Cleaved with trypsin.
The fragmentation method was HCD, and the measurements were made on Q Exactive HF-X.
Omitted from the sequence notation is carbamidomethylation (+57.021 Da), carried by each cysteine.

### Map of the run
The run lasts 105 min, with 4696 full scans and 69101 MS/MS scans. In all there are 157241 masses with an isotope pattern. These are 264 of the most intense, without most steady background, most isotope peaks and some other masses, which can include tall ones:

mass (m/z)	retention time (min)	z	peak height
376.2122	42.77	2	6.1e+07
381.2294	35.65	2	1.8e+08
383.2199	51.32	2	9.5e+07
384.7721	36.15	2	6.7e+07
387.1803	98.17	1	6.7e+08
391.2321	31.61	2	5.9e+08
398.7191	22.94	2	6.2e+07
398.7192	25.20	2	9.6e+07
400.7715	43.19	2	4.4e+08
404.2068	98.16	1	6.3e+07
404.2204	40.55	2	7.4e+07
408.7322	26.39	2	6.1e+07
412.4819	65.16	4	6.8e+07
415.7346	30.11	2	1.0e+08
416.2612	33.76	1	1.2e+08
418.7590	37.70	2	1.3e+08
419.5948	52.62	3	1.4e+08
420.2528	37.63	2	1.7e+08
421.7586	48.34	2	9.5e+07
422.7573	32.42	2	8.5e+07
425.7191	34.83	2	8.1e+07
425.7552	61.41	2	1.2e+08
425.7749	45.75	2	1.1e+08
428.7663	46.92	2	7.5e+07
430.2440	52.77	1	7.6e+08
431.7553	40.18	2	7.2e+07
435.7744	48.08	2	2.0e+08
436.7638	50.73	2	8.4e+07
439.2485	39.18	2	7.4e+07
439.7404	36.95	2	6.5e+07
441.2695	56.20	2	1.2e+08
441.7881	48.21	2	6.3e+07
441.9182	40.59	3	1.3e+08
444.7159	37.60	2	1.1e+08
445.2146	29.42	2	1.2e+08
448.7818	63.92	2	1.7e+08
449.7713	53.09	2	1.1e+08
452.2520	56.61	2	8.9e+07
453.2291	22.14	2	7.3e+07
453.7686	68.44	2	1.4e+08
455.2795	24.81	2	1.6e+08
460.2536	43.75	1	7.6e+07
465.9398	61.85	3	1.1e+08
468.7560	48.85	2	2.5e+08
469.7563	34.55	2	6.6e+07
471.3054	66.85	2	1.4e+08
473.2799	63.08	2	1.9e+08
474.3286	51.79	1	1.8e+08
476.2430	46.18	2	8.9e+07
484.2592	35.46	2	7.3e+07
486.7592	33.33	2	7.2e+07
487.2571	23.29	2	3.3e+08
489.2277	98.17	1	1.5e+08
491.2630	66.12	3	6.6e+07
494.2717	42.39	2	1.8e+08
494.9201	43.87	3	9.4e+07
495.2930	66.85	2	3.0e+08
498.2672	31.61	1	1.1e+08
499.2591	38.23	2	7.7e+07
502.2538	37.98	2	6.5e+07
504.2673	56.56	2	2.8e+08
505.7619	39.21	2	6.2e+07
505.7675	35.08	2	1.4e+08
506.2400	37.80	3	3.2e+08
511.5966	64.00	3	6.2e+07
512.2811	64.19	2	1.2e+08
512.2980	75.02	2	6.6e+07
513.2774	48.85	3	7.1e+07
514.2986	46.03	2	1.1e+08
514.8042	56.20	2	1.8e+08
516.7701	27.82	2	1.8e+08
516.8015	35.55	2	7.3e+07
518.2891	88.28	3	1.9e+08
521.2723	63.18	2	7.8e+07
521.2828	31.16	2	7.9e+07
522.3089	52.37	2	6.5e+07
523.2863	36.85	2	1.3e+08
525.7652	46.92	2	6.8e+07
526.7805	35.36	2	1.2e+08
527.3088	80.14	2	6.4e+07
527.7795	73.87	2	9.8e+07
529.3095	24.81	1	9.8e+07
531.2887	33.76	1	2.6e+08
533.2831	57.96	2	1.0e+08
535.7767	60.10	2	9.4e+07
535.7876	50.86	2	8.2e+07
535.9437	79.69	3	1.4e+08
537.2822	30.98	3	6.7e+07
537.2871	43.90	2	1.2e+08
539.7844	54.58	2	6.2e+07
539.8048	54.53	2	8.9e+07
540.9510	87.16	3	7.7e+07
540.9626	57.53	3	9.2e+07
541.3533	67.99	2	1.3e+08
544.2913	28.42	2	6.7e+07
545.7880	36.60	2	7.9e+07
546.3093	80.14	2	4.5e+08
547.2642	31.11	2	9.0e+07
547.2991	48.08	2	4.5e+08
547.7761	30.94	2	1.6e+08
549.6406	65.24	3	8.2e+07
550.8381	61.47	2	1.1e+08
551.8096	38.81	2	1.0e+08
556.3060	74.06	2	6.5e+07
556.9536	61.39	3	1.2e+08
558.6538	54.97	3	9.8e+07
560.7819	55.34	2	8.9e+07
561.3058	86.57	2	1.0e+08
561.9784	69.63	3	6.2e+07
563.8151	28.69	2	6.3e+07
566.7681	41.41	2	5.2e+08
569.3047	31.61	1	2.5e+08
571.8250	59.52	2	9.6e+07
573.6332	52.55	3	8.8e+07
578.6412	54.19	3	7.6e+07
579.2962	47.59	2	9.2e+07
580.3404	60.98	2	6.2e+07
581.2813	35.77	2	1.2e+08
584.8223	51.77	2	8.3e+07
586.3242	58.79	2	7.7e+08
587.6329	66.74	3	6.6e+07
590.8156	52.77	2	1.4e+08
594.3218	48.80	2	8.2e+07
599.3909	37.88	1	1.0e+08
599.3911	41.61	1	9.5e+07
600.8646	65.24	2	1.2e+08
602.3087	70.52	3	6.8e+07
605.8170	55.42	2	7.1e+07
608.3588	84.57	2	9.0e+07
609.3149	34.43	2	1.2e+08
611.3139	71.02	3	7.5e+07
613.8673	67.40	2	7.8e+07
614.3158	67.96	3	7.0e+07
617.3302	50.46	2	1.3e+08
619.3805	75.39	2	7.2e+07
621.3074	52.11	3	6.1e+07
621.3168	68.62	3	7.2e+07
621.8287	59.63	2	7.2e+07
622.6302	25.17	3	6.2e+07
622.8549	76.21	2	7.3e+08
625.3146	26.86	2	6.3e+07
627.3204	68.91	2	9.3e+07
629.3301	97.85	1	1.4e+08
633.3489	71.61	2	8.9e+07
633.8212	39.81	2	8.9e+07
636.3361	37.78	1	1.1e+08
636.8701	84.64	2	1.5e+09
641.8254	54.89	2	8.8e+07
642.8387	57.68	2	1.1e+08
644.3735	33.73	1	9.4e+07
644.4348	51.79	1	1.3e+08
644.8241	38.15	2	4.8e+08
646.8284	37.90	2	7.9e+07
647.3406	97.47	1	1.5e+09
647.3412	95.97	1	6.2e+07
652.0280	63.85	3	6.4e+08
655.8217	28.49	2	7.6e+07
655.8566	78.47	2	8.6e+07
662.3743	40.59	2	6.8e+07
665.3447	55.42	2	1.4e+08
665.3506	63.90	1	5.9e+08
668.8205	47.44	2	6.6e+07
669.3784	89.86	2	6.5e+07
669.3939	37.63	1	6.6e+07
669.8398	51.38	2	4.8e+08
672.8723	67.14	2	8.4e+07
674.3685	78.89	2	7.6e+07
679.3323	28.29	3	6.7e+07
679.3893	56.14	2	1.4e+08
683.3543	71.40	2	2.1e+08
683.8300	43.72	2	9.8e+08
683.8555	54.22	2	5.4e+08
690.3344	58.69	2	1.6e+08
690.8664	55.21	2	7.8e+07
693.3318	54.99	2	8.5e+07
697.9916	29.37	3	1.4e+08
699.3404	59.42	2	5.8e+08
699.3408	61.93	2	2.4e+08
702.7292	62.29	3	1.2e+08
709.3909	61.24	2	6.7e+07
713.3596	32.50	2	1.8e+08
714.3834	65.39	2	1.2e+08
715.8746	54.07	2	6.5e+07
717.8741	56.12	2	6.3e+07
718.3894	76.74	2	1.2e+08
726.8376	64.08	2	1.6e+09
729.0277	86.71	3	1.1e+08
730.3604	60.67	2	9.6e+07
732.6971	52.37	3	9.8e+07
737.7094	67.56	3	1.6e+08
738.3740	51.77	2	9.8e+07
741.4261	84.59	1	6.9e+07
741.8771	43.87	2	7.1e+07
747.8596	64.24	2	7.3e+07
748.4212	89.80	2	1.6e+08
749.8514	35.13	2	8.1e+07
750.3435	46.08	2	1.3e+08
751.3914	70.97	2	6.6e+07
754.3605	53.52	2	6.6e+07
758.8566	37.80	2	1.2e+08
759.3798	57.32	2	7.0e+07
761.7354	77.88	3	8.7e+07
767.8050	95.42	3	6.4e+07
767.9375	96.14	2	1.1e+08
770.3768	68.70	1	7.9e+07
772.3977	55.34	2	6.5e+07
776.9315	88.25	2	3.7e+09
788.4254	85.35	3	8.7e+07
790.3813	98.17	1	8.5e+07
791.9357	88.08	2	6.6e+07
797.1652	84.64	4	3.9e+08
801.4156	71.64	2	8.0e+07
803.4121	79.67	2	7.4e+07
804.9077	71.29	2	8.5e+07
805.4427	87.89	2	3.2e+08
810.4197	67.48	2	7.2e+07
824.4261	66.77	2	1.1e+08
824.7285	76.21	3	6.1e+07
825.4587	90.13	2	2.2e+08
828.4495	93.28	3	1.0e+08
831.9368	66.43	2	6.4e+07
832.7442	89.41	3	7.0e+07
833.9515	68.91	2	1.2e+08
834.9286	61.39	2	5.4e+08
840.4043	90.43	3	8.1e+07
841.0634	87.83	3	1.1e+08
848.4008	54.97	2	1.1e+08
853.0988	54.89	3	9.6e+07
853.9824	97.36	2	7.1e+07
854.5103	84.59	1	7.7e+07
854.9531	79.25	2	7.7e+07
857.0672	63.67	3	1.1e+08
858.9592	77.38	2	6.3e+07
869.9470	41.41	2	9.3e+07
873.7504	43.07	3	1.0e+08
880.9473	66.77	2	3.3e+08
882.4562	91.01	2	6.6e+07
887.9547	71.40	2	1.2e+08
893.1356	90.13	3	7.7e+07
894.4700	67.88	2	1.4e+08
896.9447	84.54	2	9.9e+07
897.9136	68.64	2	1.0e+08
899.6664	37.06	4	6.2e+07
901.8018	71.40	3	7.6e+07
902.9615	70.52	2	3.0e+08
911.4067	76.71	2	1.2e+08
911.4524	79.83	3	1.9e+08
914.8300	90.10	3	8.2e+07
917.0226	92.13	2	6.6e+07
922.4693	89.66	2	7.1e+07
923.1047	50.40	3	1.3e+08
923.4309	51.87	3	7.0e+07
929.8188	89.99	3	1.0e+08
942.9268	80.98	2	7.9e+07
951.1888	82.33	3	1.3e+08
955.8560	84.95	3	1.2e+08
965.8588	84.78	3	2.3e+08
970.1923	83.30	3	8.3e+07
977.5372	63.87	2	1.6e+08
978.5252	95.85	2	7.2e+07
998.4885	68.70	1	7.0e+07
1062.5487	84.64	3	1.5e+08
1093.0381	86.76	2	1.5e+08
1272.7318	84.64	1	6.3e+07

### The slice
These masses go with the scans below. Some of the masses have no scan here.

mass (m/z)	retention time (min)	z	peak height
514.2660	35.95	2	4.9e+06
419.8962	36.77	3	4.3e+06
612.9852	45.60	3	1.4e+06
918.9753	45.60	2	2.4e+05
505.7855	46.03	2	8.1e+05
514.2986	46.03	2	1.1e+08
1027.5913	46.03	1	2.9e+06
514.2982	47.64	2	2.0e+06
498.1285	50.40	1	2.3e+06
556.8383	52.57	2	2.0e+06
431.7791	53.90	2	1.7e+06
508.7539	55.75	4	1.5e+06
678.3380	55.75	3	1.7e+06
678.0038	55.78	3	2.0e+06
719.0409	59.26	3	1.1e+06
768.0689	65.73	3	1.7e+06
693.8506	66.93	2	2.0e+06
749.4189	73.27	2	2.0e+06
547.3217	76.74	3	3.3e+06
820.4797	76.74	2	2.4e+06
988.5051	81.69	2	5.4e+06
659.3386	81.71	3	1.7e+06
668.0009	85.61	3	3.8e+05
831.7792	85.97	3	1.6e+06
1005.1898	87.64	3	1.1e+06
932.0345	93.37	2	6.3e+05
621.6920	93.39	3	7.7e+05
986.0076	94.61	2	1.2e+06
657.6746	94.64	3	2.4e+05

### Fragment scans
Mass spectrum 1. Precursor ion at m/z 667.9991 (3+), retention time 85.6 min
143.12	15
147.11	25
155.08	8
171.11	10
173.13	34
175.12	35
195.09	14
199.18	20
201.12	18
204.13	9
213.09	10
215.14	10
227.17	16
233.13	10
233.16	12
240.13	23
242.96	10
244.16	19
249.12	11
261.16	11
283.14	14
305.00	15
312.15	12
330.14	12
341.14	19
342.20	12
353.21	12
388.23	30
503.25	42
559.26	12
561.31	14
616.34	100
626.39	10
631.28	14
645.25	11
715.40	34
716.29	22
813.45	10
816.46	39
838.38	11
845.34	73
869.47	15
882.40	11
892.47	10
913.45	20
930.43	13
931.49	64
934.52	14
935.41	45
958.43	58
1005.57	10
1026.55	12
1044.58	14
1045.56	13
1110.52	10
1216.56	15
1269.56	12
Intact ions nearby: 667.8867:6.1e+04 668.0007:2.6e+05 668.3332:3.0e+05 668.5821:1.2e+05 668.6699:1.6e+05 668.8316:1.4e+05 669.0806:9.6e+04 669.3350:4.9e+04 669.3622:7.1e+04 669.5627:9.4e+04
Proposed peptide: GHYTEGAELLDTVLDNVR
Confidence in the match: high, 99%
Assignments: 616.34 -> y5, 845.34 -> b8, 931.49 -> y8, 958.43 -> b9, 503.25 -> y4, 816.46 -> y7, 175.12 -> y1, 715.40 -> y6, 173.13 -> int TV-CO, 388.23 -> y3, 716.29 -> b7, 199.18 -> int LL-CO, 201.12 -> int TV, 227.17 -> int LL, 1044.58 -> y9, 195.09 -> b2, 930.43 -> a9, 1026.55 -> y9-H2O, 1269.56 -> b12-H2O, 342.20 -> int LLD, 645.25 -> b6

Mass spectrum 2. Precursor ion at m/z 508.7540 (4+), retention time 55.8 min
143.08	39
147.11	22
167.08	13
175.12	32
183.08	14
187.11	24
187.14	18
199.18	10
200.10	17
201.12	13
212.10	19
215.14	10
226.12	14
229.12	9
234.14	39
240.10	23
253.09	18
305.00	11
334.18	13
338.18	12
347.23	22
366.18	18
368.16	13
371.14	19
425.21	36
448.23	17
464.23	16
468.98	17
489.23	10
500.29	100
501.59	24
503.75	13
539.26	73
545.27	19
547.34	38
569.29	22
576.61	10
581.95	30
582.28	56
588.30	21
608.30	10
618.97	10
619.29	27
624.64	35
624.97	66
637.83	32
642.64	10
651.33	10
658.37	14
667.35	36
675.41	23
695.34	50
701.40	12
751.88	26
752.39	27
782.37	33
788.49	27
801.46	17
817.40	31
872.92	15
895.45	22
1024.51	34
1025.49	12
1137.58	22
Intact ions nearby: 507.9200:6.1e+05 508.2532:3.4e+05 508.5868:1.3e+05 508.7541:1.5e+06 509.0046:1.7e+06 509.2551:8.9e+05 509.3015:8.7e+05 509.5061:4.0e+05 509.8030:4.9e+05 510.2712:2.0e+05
Proposed peptide: AAQQMLDHLELDKNSYR
Confidence in the match: high, 99%
Assignments: 539.26 -> y4, 695.34 -> y11 2+, 143.08 -> b2, 425.21 -> y3, 667.35 -> y5, 1024.51 -> y8, 782.37 -> y6, 637.83 -> y10 2+, 175.12 -> y1, 817.40 -> y13 2+, 752.39 -> y12 2+ 13C, 751.88 -> y12 2+, 501.59 -> y12 3+, 895.45 -> y7, 1137.58 -> y9, 569.29 -> y9 2+, 545.27 -> y13 3+, 366.18 -> int LDH, 448.23 -> y7 2+, 872.92 -> y14-NH3 2+, 334.18 -> y5 2+, 503.75 -> y8-H2O 2+, 338.18 -> y2

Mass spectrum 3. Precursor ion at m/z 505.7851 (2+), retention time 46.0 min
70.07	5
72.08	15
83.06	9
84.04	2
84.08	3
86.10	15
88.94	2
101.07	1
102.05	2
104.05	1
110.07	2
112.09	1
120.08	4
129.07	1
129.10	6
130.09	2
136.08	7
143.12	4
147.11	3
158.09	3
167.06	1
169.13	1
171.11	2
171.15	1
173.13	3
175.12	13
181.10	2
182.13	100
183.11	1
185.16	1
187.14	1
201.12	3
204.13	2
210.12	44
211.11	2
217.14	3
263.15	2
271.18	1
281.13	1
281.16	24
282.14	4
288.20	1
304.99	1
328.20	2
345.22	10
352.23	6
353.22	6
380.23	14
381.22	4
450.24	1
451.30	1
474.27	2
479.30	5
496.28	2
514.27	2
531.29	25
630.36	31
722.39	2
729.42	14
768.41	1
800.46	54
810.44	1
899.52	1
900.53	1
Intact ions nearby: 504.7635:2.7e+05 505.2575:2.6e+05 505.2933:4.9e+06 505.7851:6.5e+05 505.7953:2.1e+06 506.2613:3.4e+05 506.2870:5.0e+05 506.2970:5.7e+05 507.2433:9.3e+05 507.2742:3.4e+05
Proposed peptide: [-17.0265]-QVAVVGEGLR
Confidence in the match: high, 99%
Assignments: 800.46 -> y8, 630.36 -> y6, 531.29 -> y5, 86.10 -> immonium L/I, 72.08 -> immonium V, 729.42 -> y7, 175.12 -> y1, 345.22 -> y3, 353.22 -> a4, 143.12 -> int VA-CO, 381.22 -> b4, 158.09 -> y1-NH3, 514.27 -> y5-NH3, 84.04 -> a1, 171.11 -> int VA, 211.11 -> b2, 328.20 -> y3-NH3, 474.27 -> y4, 102.05 -> immonium E, 271.18 -> y2-NH3, 288.20 -> y2, 900.53 -> y9 13C, 101.07 -> immonium Q, 112.09 -> immonium R-NH3, 183.11 -> a2, 899.52 -> y9

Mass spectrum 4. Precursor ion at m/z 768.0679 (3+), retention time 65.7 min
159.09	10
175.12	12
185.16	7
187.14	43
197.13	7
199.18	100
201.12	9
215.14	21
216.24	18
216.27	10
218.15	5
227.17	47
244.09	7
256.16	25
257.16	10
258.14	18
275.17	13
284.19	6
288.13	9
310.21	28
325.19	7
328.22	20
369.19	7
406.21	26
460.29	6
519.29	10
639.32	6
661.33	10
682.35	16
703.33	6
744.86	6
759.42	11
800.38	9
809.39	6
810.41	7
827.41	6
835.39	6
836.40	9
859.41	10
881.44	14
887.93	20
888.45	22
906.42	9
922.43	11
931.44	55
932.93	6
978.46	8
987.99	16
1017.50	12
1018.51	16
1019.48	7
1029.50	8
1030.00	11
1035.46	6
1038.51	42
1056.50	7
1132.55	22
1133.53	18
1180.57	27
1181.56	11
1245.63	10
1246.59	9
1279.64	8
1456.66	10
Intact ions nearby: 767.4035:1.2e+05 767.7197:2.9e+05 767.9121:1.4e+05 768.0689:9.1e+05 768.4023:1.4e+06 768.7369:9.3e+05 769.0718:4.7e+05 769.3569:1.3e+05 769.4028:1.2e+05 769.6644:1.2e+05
Proposed peptide: IITISGTQDQINHAQYLMQK
Confidence in the match: high, 99%
Assignments: 199.18 -> a2, 931.44 -> y16 2+, 227.17 -> b2, 187.14 -> int IT-CO, 1038.51 -> y18 2+, 310.21 -> b3-H2O, 406.21 -> y3, 1132.55 -> y9, 215.14 -> int IT, 328.22 -> b3, 887.93 -> y15 2+, 258.14 -> y2-NH3, 1018.51 -> y8, 987.99 -> y17 2+, 682.35 -> y5, 881.44 -> y7, 275.17 -> y2, 922.43 -> y16-H2O 2+, 1030.00 -> y18-NH3 2+, 1245.63 -> y10, 257.16 -> y2-H2O, 519.29 -> y4, 859.41 -> y14 2+, 800.38 -> y13-NH3 2+, 201.12 -> int IS, 1029.50 -> y18-H2O 2+, 197.13 -> int IT-H2O, 810.41 -> y6, 244.09 -> int QD, 744.86 -> y12 2+

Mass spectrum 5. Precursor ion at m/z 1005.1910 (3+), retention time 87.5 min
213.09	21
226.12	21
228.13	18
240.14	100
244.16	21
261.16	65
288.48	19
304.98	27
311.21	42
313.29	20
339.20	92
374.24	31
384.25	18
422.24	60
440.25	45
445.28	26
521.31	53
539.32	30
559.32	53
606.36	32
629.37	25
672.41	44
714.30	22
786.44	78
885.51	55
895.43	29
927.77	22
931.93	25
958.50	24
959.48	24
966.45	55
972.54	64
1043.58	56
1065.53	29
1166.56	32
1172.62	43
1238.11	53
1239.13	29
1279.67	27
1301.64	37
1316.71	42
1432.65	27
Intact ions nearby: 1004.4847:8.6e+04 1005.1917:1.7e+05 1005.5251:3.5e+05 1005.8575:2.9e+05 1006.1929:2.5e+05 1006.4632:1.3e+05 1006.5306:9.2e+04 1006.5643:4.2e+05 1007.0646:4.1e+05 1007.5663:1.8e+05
Proposed peptide: TVPAAVPGITFLSGGQSEEEASVNLNAINK
Confidence in the match: fairly high, 90%
Assignments: 240.14 -> int PAA, 339.20 -> int VPAA, 786.44 -> y7, 261.16 -> y2, 972.54 -> y9, 422.24 -> b5-H2O, 1043.58 -> y10, 885.51 -> y8, 521.31 -> b6-H2O, 559.32 -> y5, 1238.11 -> y24 2+, 440.25 -> b5, 672.41 -> y6, 1172.62 -> y11, 374.24 -> y3, 539.32 -> b6, 445.28 -> y4, 228.13 -> int NL

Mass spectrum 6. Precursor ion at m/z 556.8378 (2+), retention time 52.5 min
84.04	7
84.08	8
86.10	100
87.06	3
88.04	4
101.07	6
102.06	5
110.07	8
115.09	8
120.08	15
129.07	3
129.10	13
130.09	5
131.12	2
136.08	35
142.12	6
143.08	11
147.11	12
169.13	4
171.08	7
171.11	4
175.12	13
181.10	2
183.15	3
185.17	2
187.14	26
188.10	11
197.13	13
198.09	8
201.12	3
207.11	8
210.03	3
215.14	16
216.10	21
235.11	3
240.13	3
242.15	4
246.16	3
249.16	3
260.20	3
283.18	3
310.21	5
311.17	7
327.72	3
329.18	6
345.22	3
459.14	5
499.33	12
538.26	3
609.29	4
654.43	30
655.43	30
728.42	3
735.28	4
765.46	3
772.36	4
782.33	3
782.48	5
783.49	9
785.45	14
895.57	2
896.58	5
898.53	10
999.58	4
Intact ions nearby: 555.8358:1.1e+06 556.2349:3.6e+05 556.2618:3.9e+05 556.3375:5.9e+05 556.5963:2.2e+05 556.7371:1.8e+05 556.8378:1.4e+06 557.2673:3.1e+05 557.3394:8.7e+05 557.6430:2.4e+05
Proposed peptide: NTLQPVIVAR isolated at M+2
Confidence in the match: high, 99%
Assignments: 86.10 -> immonium L/I, 655.43 -> y6 13C, 654.43 -> y6, 216.10 -> b2, 175.12 -> y1, 188.10 -> a2, 783.49 -> y7 13C, 198.09 -> b2-H2O, 84.04 -> immonium Q-NH3, 311.17 -> b3-H2O, 101.07 -> immonium Q, 329.18 -> b3, 782.48 -> y7, 310.21 -> int PVI, 896.58 -> y8 13C, 246.16 -> y2, 345.22 -> y3, 87.06 -> a1, 327.72 -> y6 2+, 765.46 -> y7-NH3, 895.57 -> y8

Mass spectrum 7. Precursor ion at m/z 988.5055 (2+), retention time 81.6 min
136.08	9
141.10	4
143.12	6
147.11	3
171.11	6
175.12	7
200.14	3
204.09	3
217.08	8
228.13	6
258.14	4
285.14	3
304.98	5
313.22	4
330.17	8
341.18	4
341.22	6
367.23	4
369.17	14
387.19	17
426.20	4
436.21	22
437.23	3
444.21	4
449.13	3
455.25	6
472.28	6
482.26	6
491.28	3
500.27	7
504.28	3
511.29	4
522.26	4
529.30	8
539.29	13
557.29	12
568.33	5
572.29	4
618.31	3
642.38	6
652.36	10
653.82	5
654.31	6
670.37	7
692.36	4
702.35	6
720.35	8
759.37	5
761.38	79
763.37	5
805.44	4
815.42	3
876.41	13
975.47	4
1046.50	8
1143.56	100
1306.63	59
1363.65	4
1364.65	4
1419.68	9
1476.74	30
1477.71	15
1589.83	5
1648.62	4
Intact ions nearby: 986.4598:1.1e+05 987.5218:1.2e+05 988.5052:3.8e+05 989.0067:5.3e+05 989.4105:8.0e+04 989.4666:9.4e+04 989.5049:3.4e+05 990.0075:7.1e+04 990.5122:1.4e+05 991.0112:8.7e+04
Proposed peptide: GISELGIYPAVDPLDSSSR
Confidence in the match: high, 99%
Assignments: 1143.56 -> y11, 761.38 -> y7, 1306.63 -> y12, 1476.74 -> y14, 436.21 -> y4, 387.19 -> b4, 369.17 -> b4-H2O, 876.41 -> y8, 539.29 -> b6-H2O, 557.29 -> b6, 652.36 -> b7-H2O, 1419.68 -> y13, 136.08 -> immonium Y, 529.30 -> a6, 330.17 -> int ISE, 217.08 -> int SE, 1046.50 -> y10, 670.37 -> b7, 500.27 -> b5, 175.12 -> y1, 472.28 -> a5, 143.12 -> a2, 642.38 -> a7, 171.11 -> b2, 482.26 -> b5-H2O, 1589.83 -> y15, 653.82 -> y12 2+, 258.14 -> b3, 975.47 -> y9, 572.29 -> y11 2+, 815.42 -> b8-H2O

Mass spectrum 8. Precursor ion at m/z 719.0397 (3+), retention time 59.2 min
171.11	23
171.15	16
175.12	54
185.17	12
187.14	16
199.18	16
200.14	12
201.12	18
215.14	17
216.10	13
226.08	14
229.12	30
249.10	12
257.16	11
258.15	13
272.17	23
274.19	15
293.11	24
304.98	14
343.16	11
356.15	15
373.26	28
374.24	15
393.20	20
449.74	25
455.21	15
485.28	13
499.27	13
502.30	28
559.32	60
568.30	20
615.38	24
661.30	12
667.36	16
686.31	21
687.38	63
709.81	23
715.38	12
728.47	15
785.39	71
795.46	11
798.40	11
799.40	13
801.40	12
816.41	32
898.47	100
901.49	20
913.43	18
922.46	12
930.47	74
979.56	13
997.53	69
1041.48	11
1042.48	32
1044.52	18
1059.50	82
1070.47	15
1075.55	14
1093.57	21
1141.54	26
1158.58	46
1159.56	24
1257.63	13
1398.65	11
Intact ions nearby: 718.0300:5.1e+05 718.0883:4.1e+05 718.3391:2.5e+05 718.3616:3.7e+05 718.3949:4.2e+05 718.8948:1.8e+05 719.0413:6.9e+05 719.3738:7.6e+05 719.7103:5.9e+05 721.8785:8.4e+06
Proposed peptide: not identified

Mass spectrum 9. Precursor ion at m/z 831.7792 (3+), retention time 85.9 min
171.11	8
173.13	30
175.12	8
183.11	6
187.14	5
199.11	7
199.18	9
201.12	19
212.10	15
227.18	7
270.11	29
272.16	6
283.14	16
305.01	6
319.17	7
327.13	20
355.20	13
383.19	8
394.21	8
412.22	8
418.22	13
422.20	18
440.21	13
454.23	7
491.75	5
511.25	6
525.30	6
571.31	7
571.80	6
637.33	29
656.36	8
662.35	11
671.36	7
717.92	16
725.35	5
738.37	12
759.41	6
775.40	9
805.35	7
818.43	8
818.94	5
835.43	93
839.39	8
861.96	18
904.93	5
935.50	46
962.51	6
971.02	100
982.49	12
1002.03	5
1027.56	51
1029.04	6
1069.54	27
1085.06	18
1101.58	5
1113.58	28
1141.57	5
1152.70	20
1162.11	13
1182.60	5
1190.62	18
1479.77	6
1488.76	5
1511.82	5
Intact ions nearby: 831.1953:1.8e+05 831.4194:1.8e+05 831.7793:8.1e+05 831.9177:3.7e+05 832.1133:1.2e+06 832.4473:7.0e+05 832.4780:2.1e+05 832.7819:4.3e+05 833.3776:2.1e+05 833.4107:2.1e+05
Proposed peptide: LGPGDIAFSRPVTISFPTPTYTR
Confidence in the match: high, 99%
Assignments: 971.02 -> y17 2+, 835.43 -> y7, 1027.56 -> y18 2+, 935.50 -> y16 2+, 173.13 -> int VT-CO, 270.11 -> int PGD, 637.33 -> y5, 1113.58 -> y20 2+, 1069.54 -> y9, 327.13 -> int GPGD, 201.12 -> int VT, 1085.06 -> y19 2+, 1190.62 -> y22 2+, 422.20 -> b5-H2O, 861.96 -> y15 2+, 212.10 -> int GPG, 440.21 -> b5, 1162.11 -> y21 2+, 418.22 -> y7 2+, 982.49 -> y8, 738.37 -> y6, 175.12 -> y1, 171.11 -> b2, 656.36 -> b13 2+, 412.22 -> a5, 383.19 -> int PGDI, 454.23 -> int PGDIA, 319.17 -> y5 2+, 199.11 -> int PT, 962.51 -> y17-NH3 2+, 183.11 -> int VT-H2O, 1479.77 -> y13, 1511.82 -> b15, 491.75 -> y8 2+, 1182.60 -> y10

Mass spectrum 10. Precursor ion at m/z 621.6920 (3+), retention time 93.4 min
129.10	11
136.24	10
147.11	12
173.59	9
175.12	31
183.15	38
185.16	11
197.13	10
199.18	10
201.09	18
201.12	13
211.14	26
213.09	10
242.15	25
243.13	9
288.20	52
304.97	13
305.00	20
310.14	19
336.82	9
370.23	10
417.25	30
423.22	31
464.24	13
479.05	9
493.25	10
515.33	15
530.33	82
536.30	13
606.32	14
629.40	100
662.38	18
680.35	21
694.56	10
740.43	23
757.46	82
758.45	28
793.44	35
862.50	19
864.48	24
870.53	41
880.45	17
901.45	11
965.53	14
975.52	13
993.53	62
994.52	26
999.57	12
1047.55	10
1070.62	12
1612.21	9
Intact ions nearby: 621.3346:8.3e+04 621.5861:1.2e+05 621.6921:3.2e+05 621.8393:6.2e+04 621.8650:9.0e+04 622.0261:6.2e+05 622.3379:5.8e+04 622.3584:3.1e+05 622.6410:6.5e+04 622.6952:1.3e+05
Proposed peptide: LPPDIGSLAELQVLELR
Confidence in the match: high, 99%
Assignments: 629.40 -> y5, 757.46 -> y6, 530.33 -> y4, 993.53 -> b10, 288.20 -> y2, 870.53 -> y7, 183.15 -> a2, 793.44 -> b8, 175.12 -> y1, 423.22 -> b4, 417.25 -> y3, 211.14 -> b2, 242.15 -> int LQ, 864.48 -> b9, 740.43 -> y6-NH3, 680.35 -> b7, 310.14 -> int PPD, 201.09 -> int AE, 965.53 -> a10, 536.30 -> b5, 201.12 -> int SL, 975.52 -> b10-H2O, 1070.62 -> y9, 999.57 -> y8, 370.23 -> y6-H2O 2+, 213.09 -> int PD, 243.13 -> int EL

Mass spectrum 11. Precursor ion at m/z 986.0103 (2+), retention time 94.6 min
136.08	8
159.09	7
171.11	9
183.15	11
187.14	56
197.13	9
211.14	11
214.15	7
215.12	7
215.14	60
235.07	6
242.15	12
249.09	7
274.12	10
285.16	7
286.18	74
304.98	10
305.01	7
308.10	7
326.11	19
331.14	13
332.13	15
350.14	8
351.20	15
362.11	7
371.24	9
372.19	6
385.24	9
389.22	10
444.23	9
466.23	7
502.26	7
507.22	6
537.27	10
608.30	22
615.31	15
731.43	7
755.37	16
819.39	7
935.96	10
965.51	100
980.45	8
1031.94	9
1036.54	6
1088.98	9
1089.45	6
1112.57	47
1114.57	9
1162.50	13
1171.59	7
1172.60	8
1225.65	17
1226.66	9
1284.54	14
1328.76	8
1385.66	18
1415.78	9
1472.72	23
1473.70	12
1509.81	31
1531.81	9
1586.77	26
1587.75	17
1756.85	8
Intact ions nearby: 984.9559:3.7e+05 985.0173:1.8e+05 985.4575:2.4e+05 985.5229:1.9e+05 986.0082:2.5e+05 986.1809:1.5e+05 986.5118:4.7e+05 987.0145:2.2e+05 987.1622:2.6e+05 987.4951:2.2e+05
Proposed peptide: TIAVNSCLFPLFAADGFK
Confidence in the match: high, 99%
Assignments: 965.51 -> y9, 286.18 -> b3, 215.14 -> b2, 187.14 -> a2, 1112.57 -> y10, 1586.77 -> y14, 1472.72 -> y13, 608.30 -> y6, 1225.65 -> y11, 755.37 -> y7, 351.20 -> y3, 615.31 -> int PLFAAD, 183.15 -> int PL-CO, 211.14 -> int PL, 274.12 -> int CL, 537.27 -> y5, 197.13 -> b2-H2O, 171.11 -> int AV, 385.24 -> b4, 1756.85 -> y16, 285.16 -> int AVN, 466.23 -> y4, 372.19 -> int AVNS

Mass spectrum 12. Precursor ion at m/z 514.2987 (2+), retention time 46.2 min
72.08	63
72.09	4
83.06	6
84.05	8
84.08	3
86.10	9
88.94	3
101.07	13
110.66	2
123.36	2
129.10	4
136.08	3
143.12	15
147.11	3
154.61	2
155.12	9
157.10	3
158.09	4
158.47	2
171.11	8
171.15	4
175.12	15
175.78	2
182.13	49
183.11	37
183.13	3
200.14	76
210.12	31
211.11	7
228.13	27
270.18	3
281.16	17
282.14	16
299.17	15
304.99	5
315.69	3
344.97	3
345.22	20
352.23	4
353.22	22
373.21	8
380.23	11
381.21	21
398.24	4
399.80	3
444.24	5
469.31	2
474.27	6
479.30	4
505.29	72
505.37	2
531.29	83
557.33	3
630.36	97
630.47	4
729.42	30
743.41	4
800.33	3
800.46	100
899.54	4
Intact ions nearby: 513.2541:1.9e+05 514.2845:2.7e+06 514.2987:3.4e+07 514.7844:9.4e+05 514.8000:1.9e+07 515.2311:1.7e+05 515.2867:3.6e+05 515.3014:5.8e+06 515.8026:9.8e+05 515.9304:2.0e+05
Relative to scan 3, this peptide measures about 17.03 Da heavier. The peaks in common include scan 3's y1, y3, y4, y5, y6, y7, y8 and y9. Moved by the same mass: that scan's b2 to 228.13, b4 to 398.24.
Proposed peptide: QVAVVGEGLR
Confidence in the match: high, 99%
Assignments: 800.46 -> y8, 630.36 -> y6, 531.29 -> y5, 200.14 -> a2, 505.29 -> p-H2O 2+, 72.08 -> immonium V, 210.12 -> b2-H2O, 729.42 -> y7, 228.13 -> b2, 381.21 -> b4-NH3, 345.22 -> y3, 281.16 -> b3-H2O, 282.14 -> b3-NH3, 143.12 -> int VA-CO, 299.17 -> b3, 175.12 -> y1, 101.07 -> a1, 380.23 -> b4-H2O, 86.10 -> immonium L/I, 84.05 -> immonium E-H2O, 171.11 -> int VA, 211.11 -> b2-NH3, 474.27 -> y4, 398.24 -> b4, 899.54 -> y9, 129.10 -> int VG-CO, 479.30 -> b5-H2O, 158.09 -> y1-NH3, 157.10 -> int VG, 270.18 -> int VAV, 315.69 -> y6 2+

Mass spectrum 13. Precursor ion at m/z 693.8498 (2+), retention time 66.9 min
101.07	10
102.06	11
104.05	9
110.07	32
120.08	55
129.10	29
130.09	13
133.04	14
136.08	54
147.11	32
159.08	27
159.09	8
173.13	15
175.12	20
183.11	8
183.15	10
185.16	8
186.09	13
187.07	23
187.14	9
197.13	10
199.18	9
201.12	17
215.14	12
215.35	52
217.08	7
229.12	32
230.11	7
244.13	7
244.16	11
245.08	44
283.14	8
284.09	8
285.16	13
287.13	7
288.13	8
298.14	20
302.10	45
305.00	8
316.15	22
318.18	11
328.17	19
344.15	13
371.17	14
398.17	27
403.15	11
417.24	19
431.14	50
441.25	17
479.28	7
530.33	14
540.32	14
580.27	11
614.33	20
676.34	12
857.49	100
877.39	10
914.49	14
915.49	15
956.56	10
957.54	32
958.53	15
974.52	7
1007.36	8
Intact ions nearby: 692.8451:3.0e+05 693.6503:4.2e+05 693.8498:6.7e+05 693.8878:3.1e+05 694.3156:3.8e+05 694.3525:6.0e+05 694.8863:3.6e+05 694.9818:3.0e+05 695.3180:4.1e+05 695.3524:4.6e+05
Proposed peptide: DADEVPMVLVGNK
Confidence in the match: high, 99%
Assignments: 857.49 -> y8, 431.14 -> b4, 302.10 -> b3, 147.11 -> y1, 129.10 -> y1-H2O, 159.08 -> a2, 187.07 -> b2, 417.24 -> y4, 328.17 -> int VPM, 441.25 -> int PMVL, 530.33 -> y5, 540.32 -> int PMVLV, 344.15 -> int DEV, 130.09 -> y1-NH3, 102.06 -> immonium E, 318.18 -> y3, 403.15 -> a4, 956.56 -> y9, 104.05 -> immonium M, 284.09 -> b3-H2O, 244.13 -> y2-NH3

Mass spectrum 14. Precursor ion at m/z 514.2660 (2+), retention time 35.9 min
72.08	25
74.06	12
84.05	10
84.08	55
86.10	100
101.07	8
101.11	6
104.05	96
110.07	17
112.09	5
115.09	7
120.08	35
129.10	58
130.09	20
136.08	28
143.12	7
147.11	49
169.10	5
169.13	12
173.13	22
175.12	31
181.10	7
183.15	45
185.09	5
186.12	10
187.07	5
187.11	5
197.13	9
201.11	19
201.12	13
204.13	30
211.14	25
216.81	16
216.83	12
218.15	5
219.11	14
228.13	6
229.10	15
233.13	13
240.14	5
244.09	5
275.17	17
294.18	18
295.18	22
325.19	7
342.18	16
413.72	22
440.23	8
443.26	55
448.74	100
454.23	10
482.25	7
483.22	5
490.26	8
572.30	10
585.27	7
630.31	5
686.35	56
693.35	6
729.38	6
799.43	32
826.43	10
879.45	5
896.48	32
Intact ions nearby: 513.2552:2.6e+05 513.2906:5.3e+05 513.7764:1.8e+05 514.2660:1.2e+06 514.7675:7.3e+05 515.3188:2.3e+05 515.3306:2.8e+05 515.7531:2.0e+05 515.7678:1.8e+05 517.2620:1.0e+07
Proposed peptide: MPINEPAAGK
Confidence in the match: high, 99%
Assignments: 86.10 -> immonium L/I, 448.74 -> y9 2+, 104.05 -> immonium M, 129.10 -> y1-H2O, 686.35 -> y7, 443.26 -> y5, 84.08 -> immonium K-NH3, 147.11 -> y1, 183.15 -> int PI-CO, 799.43 -> y8, 896.48 -> y9, 204.13 -> y2, 211.14 -> int PI, 130.09 -> y1-NH3, 201.11 -> a2, 275.17 -> y3, 342.18 -> b3, 229.10 -> b2, 84.05 -> immonium E-H2O, 454.23 -> int PINE, 572.30 -> y6, 186.12 -> y2-H2O, 440.23 -> y9-NH3 2+, 325.19 -> int PIN, 585.27 -> b5, 228.13 -> int IN, 101.11 -> immonium K, 187.11 -> y2-NH3, 879.45 -> y9-NH3, 244.09 -> int NE, 169.10 -> int PA

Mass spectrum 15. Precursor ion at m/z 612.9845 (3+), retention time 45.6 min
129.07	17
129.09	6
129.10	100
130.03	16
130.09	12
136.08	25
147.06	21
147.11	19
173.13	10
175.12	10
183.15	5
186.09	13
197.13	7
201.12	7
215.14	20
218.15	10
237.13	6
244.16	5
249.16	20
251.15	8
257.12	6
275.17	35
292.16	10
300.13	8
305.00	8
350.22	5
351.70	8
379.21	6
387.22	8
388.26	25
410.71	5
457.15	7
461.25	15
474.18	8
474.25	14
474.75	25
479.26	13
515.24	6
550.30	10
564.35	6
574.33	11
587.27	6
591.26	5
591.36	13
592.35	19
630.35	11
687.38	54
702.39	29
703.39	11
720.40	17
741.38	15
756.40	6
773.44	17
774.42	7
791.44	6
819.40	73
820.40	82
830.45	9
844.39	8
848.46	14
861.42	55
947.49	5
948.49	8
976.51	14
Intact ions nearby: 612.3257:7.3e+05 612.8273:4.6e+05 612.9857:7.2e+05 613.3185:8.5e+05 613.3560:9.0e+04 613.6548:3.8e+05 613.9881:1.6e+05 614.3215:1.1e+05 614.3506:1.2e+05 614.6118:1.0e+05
Proposed peptide: EIVHVQVGQCGNQIGAK
Confidence in the match: fairly high, 90%
Assignments: 129.10 -> y1-H2O, 687.38 -> y7, 275.17 -> y3, 388.26 -> y4, 215.14 -> a2, 147.11 -> y1, 461.25 -> b4-H2O, 479.26 -> b4, 130.09 -> y1-NH3, 630.35 -> y6, 218.15 -> y2, 300.13 -> int GNQ, 201.12 -> y2-NH3

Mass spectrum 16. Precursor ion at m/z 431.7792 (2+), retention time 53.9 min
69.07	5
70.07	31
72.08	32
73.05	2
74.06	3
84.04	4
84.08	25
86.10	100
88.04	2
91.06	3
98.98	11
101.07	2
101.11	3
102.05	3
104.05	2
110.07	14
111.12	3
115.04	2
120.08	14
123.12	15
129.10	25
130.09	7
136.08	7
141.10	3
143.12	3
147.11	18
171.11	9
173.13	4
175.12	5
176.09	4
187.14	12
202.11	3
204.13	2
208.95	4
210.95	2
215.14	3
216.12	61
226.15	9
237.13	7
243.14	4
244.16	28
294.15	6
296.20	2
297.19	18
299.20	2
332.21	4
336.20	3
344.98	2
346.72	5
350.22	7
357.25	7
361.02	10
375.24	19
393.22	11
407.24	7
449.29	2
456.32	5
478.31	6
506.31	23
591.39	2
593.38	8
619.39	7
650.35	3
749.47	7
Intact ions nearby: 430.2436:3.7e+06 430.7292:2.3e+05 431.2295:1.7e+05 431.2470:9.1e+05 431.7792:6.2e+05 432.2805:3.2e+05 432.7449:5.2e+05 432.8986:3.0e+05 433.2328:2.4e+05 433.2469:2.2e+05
Proposed peptide: IGVHVLPK
Confidence in the match: high, 99%
Assignments: 86.10 -> immonium L/I, 72.08 -> immonium V, 70.07 -> immonium P, 244.16 -> y2, 129.10 -> y1-H2O, 84.08 -> immonium K-NH3, 506.31 -> b5, 375.24 -> y7 2+, 147.11 -> y1, 297.19 -> y5 2+, 110.07 -> immonium H, 393.22 -> int GVHV, 171.11 -> b2, 226.15 -> y2-H2O, 593.38 -> y5, 130.09 -> y1-NH3, 350.22 -> int HVL, 407.24 -> b4, 357.25 -> y3, 619.39 -> b6, 237.13 -> int VH, 294.15 -> int GVH, 478.31 -> a5, 456.32 -> y4, 346.72 -> y6 2+, 143.12 -> a2, 101.11 -> immonium K, 336.20 -> int VHV, 591.39 -> a6, 449.29 -> int VHVL

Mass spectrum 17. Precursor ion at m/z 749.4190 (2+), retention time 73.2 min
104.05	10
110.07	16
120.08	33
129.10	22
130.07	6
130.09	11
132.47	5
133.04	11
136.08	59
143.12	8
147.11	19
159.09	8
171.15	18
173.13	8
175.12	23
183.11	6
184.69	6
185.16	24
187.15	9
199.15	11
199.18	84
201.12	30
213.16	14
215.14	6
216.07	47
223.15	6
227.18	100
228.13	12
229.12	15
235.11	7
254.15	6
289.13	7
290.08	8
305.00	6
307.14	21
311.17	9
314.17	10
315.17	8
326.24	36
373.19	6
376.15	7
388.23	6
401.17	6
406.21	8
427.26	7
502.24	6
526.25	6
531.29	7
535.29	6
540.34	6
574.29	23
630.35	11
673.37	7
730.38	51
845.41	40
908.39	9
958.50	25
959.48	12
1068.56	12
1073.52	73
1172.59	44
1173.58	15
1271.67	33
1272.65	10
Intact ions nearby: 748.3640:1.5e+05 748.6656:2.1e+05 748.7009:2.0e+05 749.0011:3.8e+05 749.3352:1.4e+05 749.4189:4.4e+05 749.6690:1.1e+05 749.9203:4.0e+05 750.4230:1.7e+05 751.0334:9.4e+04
Proposed peptide: LIVVDIDGVGENVR
Confidence in the match: high, 99%
Assignments: 227.18 -> b2, 199.18 -> a2, 1073.52 -> y10, 730.38 -> y7, 1172.59 -> y11, 845.41 -> y8, 326.24 -> b3, 1271.67 -> y12, 201.12 -> int DI-CO, 958.50 -> y9, 185.16 -> int IV-CO, 574.29 -> y5, 175.12 -> y1, 229.12 -> int DI, 213.16 -> int IV, 314.17 -> int VVD, 673.37 -> y6, 388.23 -> y3, 540.34 -> b5, 401.17 -> int DIDG

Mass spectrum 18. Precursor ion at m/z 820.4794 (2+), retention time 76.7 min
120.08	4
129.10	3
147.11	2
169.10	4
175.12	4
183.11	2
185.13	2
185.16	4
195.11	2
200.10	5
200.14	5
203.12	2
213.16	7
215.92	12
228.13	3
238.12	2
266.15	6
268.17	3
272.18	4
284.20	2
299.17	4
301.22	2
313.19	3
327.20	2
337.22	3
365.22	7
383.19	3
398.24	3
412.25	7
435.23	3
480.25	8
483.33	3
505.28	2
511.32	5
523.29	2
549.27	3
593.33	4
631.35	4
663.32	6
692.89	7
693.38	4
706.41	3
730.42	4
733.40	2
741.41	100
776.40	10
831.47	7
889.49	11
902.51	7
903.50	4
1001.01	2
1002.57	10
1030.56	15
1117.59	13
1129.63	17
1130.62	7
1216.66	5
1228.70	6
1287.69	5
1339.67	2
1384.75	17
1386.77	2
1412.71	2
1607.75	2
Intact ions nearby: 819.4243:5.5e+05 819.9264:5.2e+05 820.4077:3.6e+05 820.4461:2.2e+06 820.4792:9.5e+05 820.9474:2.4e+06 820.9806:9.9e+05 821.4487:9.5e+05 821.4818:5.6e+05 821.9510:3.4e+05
Proposed peptide: VLAQVVQATVANVTAR
Confidence in the match: high, 99%
Assignments: 1129.63 -> y11, 1030.56 -> y10, 213.16 -> b2, 902.51 -> y9, 831.47 -> y8, 412.25 -> b4, 1228.70 -> y12, 511.32 -> b5, 730.42 -> y7, 299.17 -> int AQV, 185.16 -> a2, 631.35 -> y6, 175.12 -> y1, 313.19 -> int LAQ, 398.24 -> int AQVV, 284.20 -> b3, 327.20 -> int QVV

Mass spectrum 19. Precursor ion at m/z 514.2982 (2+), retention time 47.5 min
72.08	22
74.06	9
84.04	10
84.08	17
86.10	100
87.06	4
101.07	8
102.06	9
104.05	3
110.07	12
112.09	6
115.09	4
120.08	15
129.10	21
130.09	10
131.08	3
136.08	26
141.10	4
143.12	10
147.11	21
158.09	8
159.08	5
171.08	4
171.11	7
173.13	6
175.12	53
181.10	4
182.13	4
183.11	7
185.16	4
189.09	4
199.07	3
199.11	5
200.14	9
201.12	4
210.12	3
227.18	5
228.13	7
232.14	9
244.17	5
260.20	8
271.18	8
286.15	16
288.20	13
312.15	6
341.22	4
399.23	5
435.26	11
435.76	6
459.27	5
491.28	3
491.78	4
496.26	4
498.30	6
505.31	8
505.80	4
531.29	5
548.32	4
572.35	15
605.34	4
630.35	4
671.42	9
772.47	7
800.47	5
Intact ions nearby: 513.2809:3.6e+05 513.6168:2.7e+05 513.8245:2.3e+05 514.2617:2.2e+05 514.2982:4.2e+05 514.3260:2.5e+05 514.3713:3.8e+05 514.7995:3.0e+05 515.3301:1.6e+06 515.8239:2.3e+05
Same precursor as scan 12. Recurring here: scan 12's b2, y1, y5, y6 and y8.
Proposed peptide: QVAVVGEGLR
Confidence in the match: medium, 75%
Assignments: 86.10 -> immonium L/I, 175.12 -> y1, 72.08 -> immonium V, 288.20 -> y2, 84.04 -> immonium E-H2O, 200.14 -> a2, 102.06 -> immonium E, 158.09 -> y1-NH3, 271.18 -> a3, 101.07 -> a1, 228.13 -> b2, 112.09 -> immonium R-NH3, 531.29 -> y5, 800.47 -> y8, 630.35 -> y6, 210.12 -> b2-H2O

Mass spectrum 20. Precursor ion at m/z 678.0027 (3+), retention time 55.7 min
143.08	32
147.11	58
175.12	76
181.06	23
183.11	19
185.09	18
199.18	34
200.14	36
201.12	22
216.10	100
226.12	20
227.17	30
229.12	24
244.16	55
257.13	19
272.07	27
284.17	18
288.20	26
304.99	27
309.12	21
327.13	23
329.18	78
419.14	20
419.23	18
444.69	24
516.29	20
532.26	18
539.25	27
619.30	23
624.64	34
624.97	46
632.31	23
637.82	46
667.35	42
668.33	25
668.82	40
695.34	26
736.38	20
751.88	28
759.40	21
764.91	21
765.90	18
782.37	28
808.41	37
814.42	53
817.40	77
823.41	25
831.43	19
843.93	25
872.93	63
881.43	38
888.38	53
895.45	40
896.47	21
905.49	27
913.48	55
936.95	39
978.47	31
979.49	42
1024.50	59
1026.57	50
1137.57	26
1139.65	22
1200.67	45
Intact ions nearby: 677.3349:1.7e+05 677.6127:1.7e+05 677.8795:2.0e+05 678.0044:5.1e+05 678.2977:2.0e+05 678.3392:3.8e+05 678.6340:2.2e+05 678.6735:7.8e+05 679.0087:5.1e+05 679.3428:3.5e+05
The same neutral mass as scan 2, in a different charge state and at about the same time. Recurring here: that scan's y6, y7, y8, y9, y10 2+, y11 2+, y12 2+ and y13 2+.
Proposed peptide: AAQQMLDHLELDKNSYR
Confidence in the match: high, 99%
Assignments: 817.40 -> y13 2+, 175.12 -> y1, 872.93 -> y14-NH3 2+, 1024.50 -> y8, 637.82 -> y10 2+, 667.35 -> y5, 895.45 -> y7, 936.95 -> y15-NH3 2+, 881.43 -> y14 2+, 808.41 -> y13-H2O 2+, 143.08 -> b2, 782.37 -> y6, 751.88 -> y12 2+, 539.25 -> y4, 1137.57 -> y9, 695.34 -> y11 2+

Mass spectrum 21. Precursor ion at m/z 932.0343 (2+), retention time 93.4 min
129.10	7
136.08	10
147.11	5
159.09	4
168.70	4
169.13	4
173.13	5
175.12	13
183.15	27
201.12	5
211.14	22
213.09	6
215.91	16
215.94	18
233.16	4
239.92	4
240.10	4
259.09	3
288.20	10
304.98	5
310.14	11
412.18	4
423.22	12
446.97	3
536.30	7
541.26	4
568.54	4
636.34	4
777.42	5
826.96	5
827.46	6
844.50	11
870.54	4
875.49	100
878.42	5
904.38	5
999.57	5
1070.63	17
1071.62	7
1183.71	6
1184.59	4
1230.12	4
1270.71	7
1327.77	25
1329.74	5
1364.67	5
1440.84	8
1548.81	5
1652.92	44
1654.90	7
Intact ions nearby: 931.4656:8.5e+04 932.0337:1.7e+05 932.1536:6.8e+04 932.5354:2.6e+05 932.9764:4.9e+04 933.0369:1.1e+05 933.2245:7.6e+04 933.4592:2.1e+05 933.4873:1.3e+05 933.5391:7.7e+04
Same neutral mass as scan 10, at another charge and at about the same time. Recurring here: that scan's b2, b4, b5, y1, y2, y7, y8 and y9.
Proposed peptide: LPPDIGSLAELQVLELR
Confidence in the match: high, 99%
Assignments: 875.49 -> y16 2+, 1652.92 -> y15, 183.15 -> a2, 1327.77 -> y12, 211.14 -> b2, 1070.63 -> y9, 175.12 -> y1, 423.22 -> b4, 310.14 -> int PPD, 288.20 -> y2, 1440.84 -> y13, 1270.71 -> y11, 536.30 -> b5, 827.46 -> y15 2+ 13C, 213.09 -> int PD, 1183.71 -> y10, 999.57 -> y8, 826.96 -> y15 2+, 173.13 -> int SL-CO, 201.12 -> int SL, 870.54 -> y7

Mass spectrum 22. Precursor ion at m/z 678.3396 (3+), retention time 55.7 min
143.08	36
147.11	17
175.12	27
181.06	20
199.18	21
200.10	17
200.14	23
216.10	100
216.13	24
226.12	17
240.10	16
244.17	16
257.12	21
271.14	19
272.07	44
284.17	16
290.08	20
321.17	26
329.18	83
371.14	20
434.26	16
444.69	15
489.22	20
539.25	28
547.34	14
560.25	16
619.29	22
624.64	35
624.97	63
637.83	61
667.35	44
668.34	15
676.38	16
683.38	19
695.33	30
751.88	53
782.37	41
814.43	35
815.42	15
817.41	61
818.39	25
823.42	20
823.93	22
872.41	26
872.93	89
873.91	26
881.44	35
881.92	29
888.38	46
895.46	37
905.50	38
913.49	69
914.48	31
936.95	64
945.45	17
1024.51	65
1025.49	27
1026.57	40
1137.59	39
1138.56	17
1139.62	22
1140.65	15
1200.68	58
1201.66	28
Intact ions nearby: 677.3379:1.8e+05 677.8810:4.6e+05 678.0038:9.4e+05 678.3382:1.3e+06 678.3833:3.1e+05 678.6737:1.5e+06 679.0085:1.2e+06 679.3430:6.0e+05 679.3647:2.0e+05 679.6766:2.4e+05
Proposed peptide: AAQQMLDHLELDKNSYR isolated at M+1
Confidence in the match: high, 99%
Assignments: 872.93 -> y14-NH3 2+, 1024.51 -> y8, 936.95 -> y15-NH3 2+, 637.83 -> y10 2+, 817.41 -> y13 2+, 751.88 -> y12 2+, 667.35 -> y5, 782.37 -> y6, 1137.59 -> y9, 895.46 -> y7, 143.08 -> b2, 881.44 -> y14 2+, 695.33 -> y11 2+, 539.25 -> y4, 175.12 -> y1, 872.41 -> y14-H2O 2+, 271.14 -> b3, 945.45 -> y15 2+

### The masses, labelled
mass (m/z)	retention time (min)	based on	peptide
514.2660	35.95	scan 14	MPINEPAAGK
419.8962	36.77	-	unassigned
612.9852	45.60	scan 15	EIVHVQVGQCGNQIGAK
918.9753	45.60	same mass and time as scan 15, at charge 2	EIVHVQVGQCGNQIGAK
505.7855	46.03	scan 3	[-17.0265]-QVAVVGEGLR
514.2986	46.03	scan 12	QVAVVGEGLR
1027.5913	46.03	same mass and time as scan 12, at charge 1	QVAVVGEGLR
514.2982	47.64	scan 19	QVAVVGEGLR (uncertain)
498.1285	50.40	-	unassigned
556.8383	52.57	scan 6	NTLQPVIVAR isolated at M+2
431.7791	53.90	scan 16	IGVHVLPK
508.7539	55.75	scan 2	AAQQMLDHLELDKNSYR
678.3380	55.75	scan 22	AAQQMLDHLELDKNSYR isolated at M+1
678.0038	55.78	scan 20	AAQQMLDHLELDKNSYR
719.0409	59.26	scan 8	unassigned
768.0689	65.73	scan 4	IITISGTQDQINHAQYLMQK
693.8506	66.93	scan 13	DADEVPMVLVGNK
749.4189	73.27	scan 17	LIVVDIDGVGENVR
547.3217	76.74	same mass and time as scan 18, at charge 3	VLAQVVQATVANVTAR
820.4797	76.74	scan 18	VLAQVVQATVANVTAR
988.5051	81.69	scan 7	GISELGIYPAVDPLDSSSR
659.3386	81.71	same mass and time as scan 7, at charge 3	GISELGIYPAVDPLDSSSR
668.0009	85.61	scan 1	GHYTEGAELLDTVLDNVR
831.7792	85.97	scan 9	LGPGDIAFSRPVTISFPTPTYTR
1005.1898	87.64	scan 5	TVPAAVPGITFLSGGQSEEEASVNLNAINK
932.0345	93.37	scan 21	LPPDIGSLAELQVLELR
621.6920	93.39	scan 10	LPPDIGSLAELQVLELR
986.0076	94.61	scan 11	TIAVNSCLFPLFAADGFK
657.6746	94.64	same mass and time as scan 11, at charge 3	TIAVNSCLFPLFAADGFK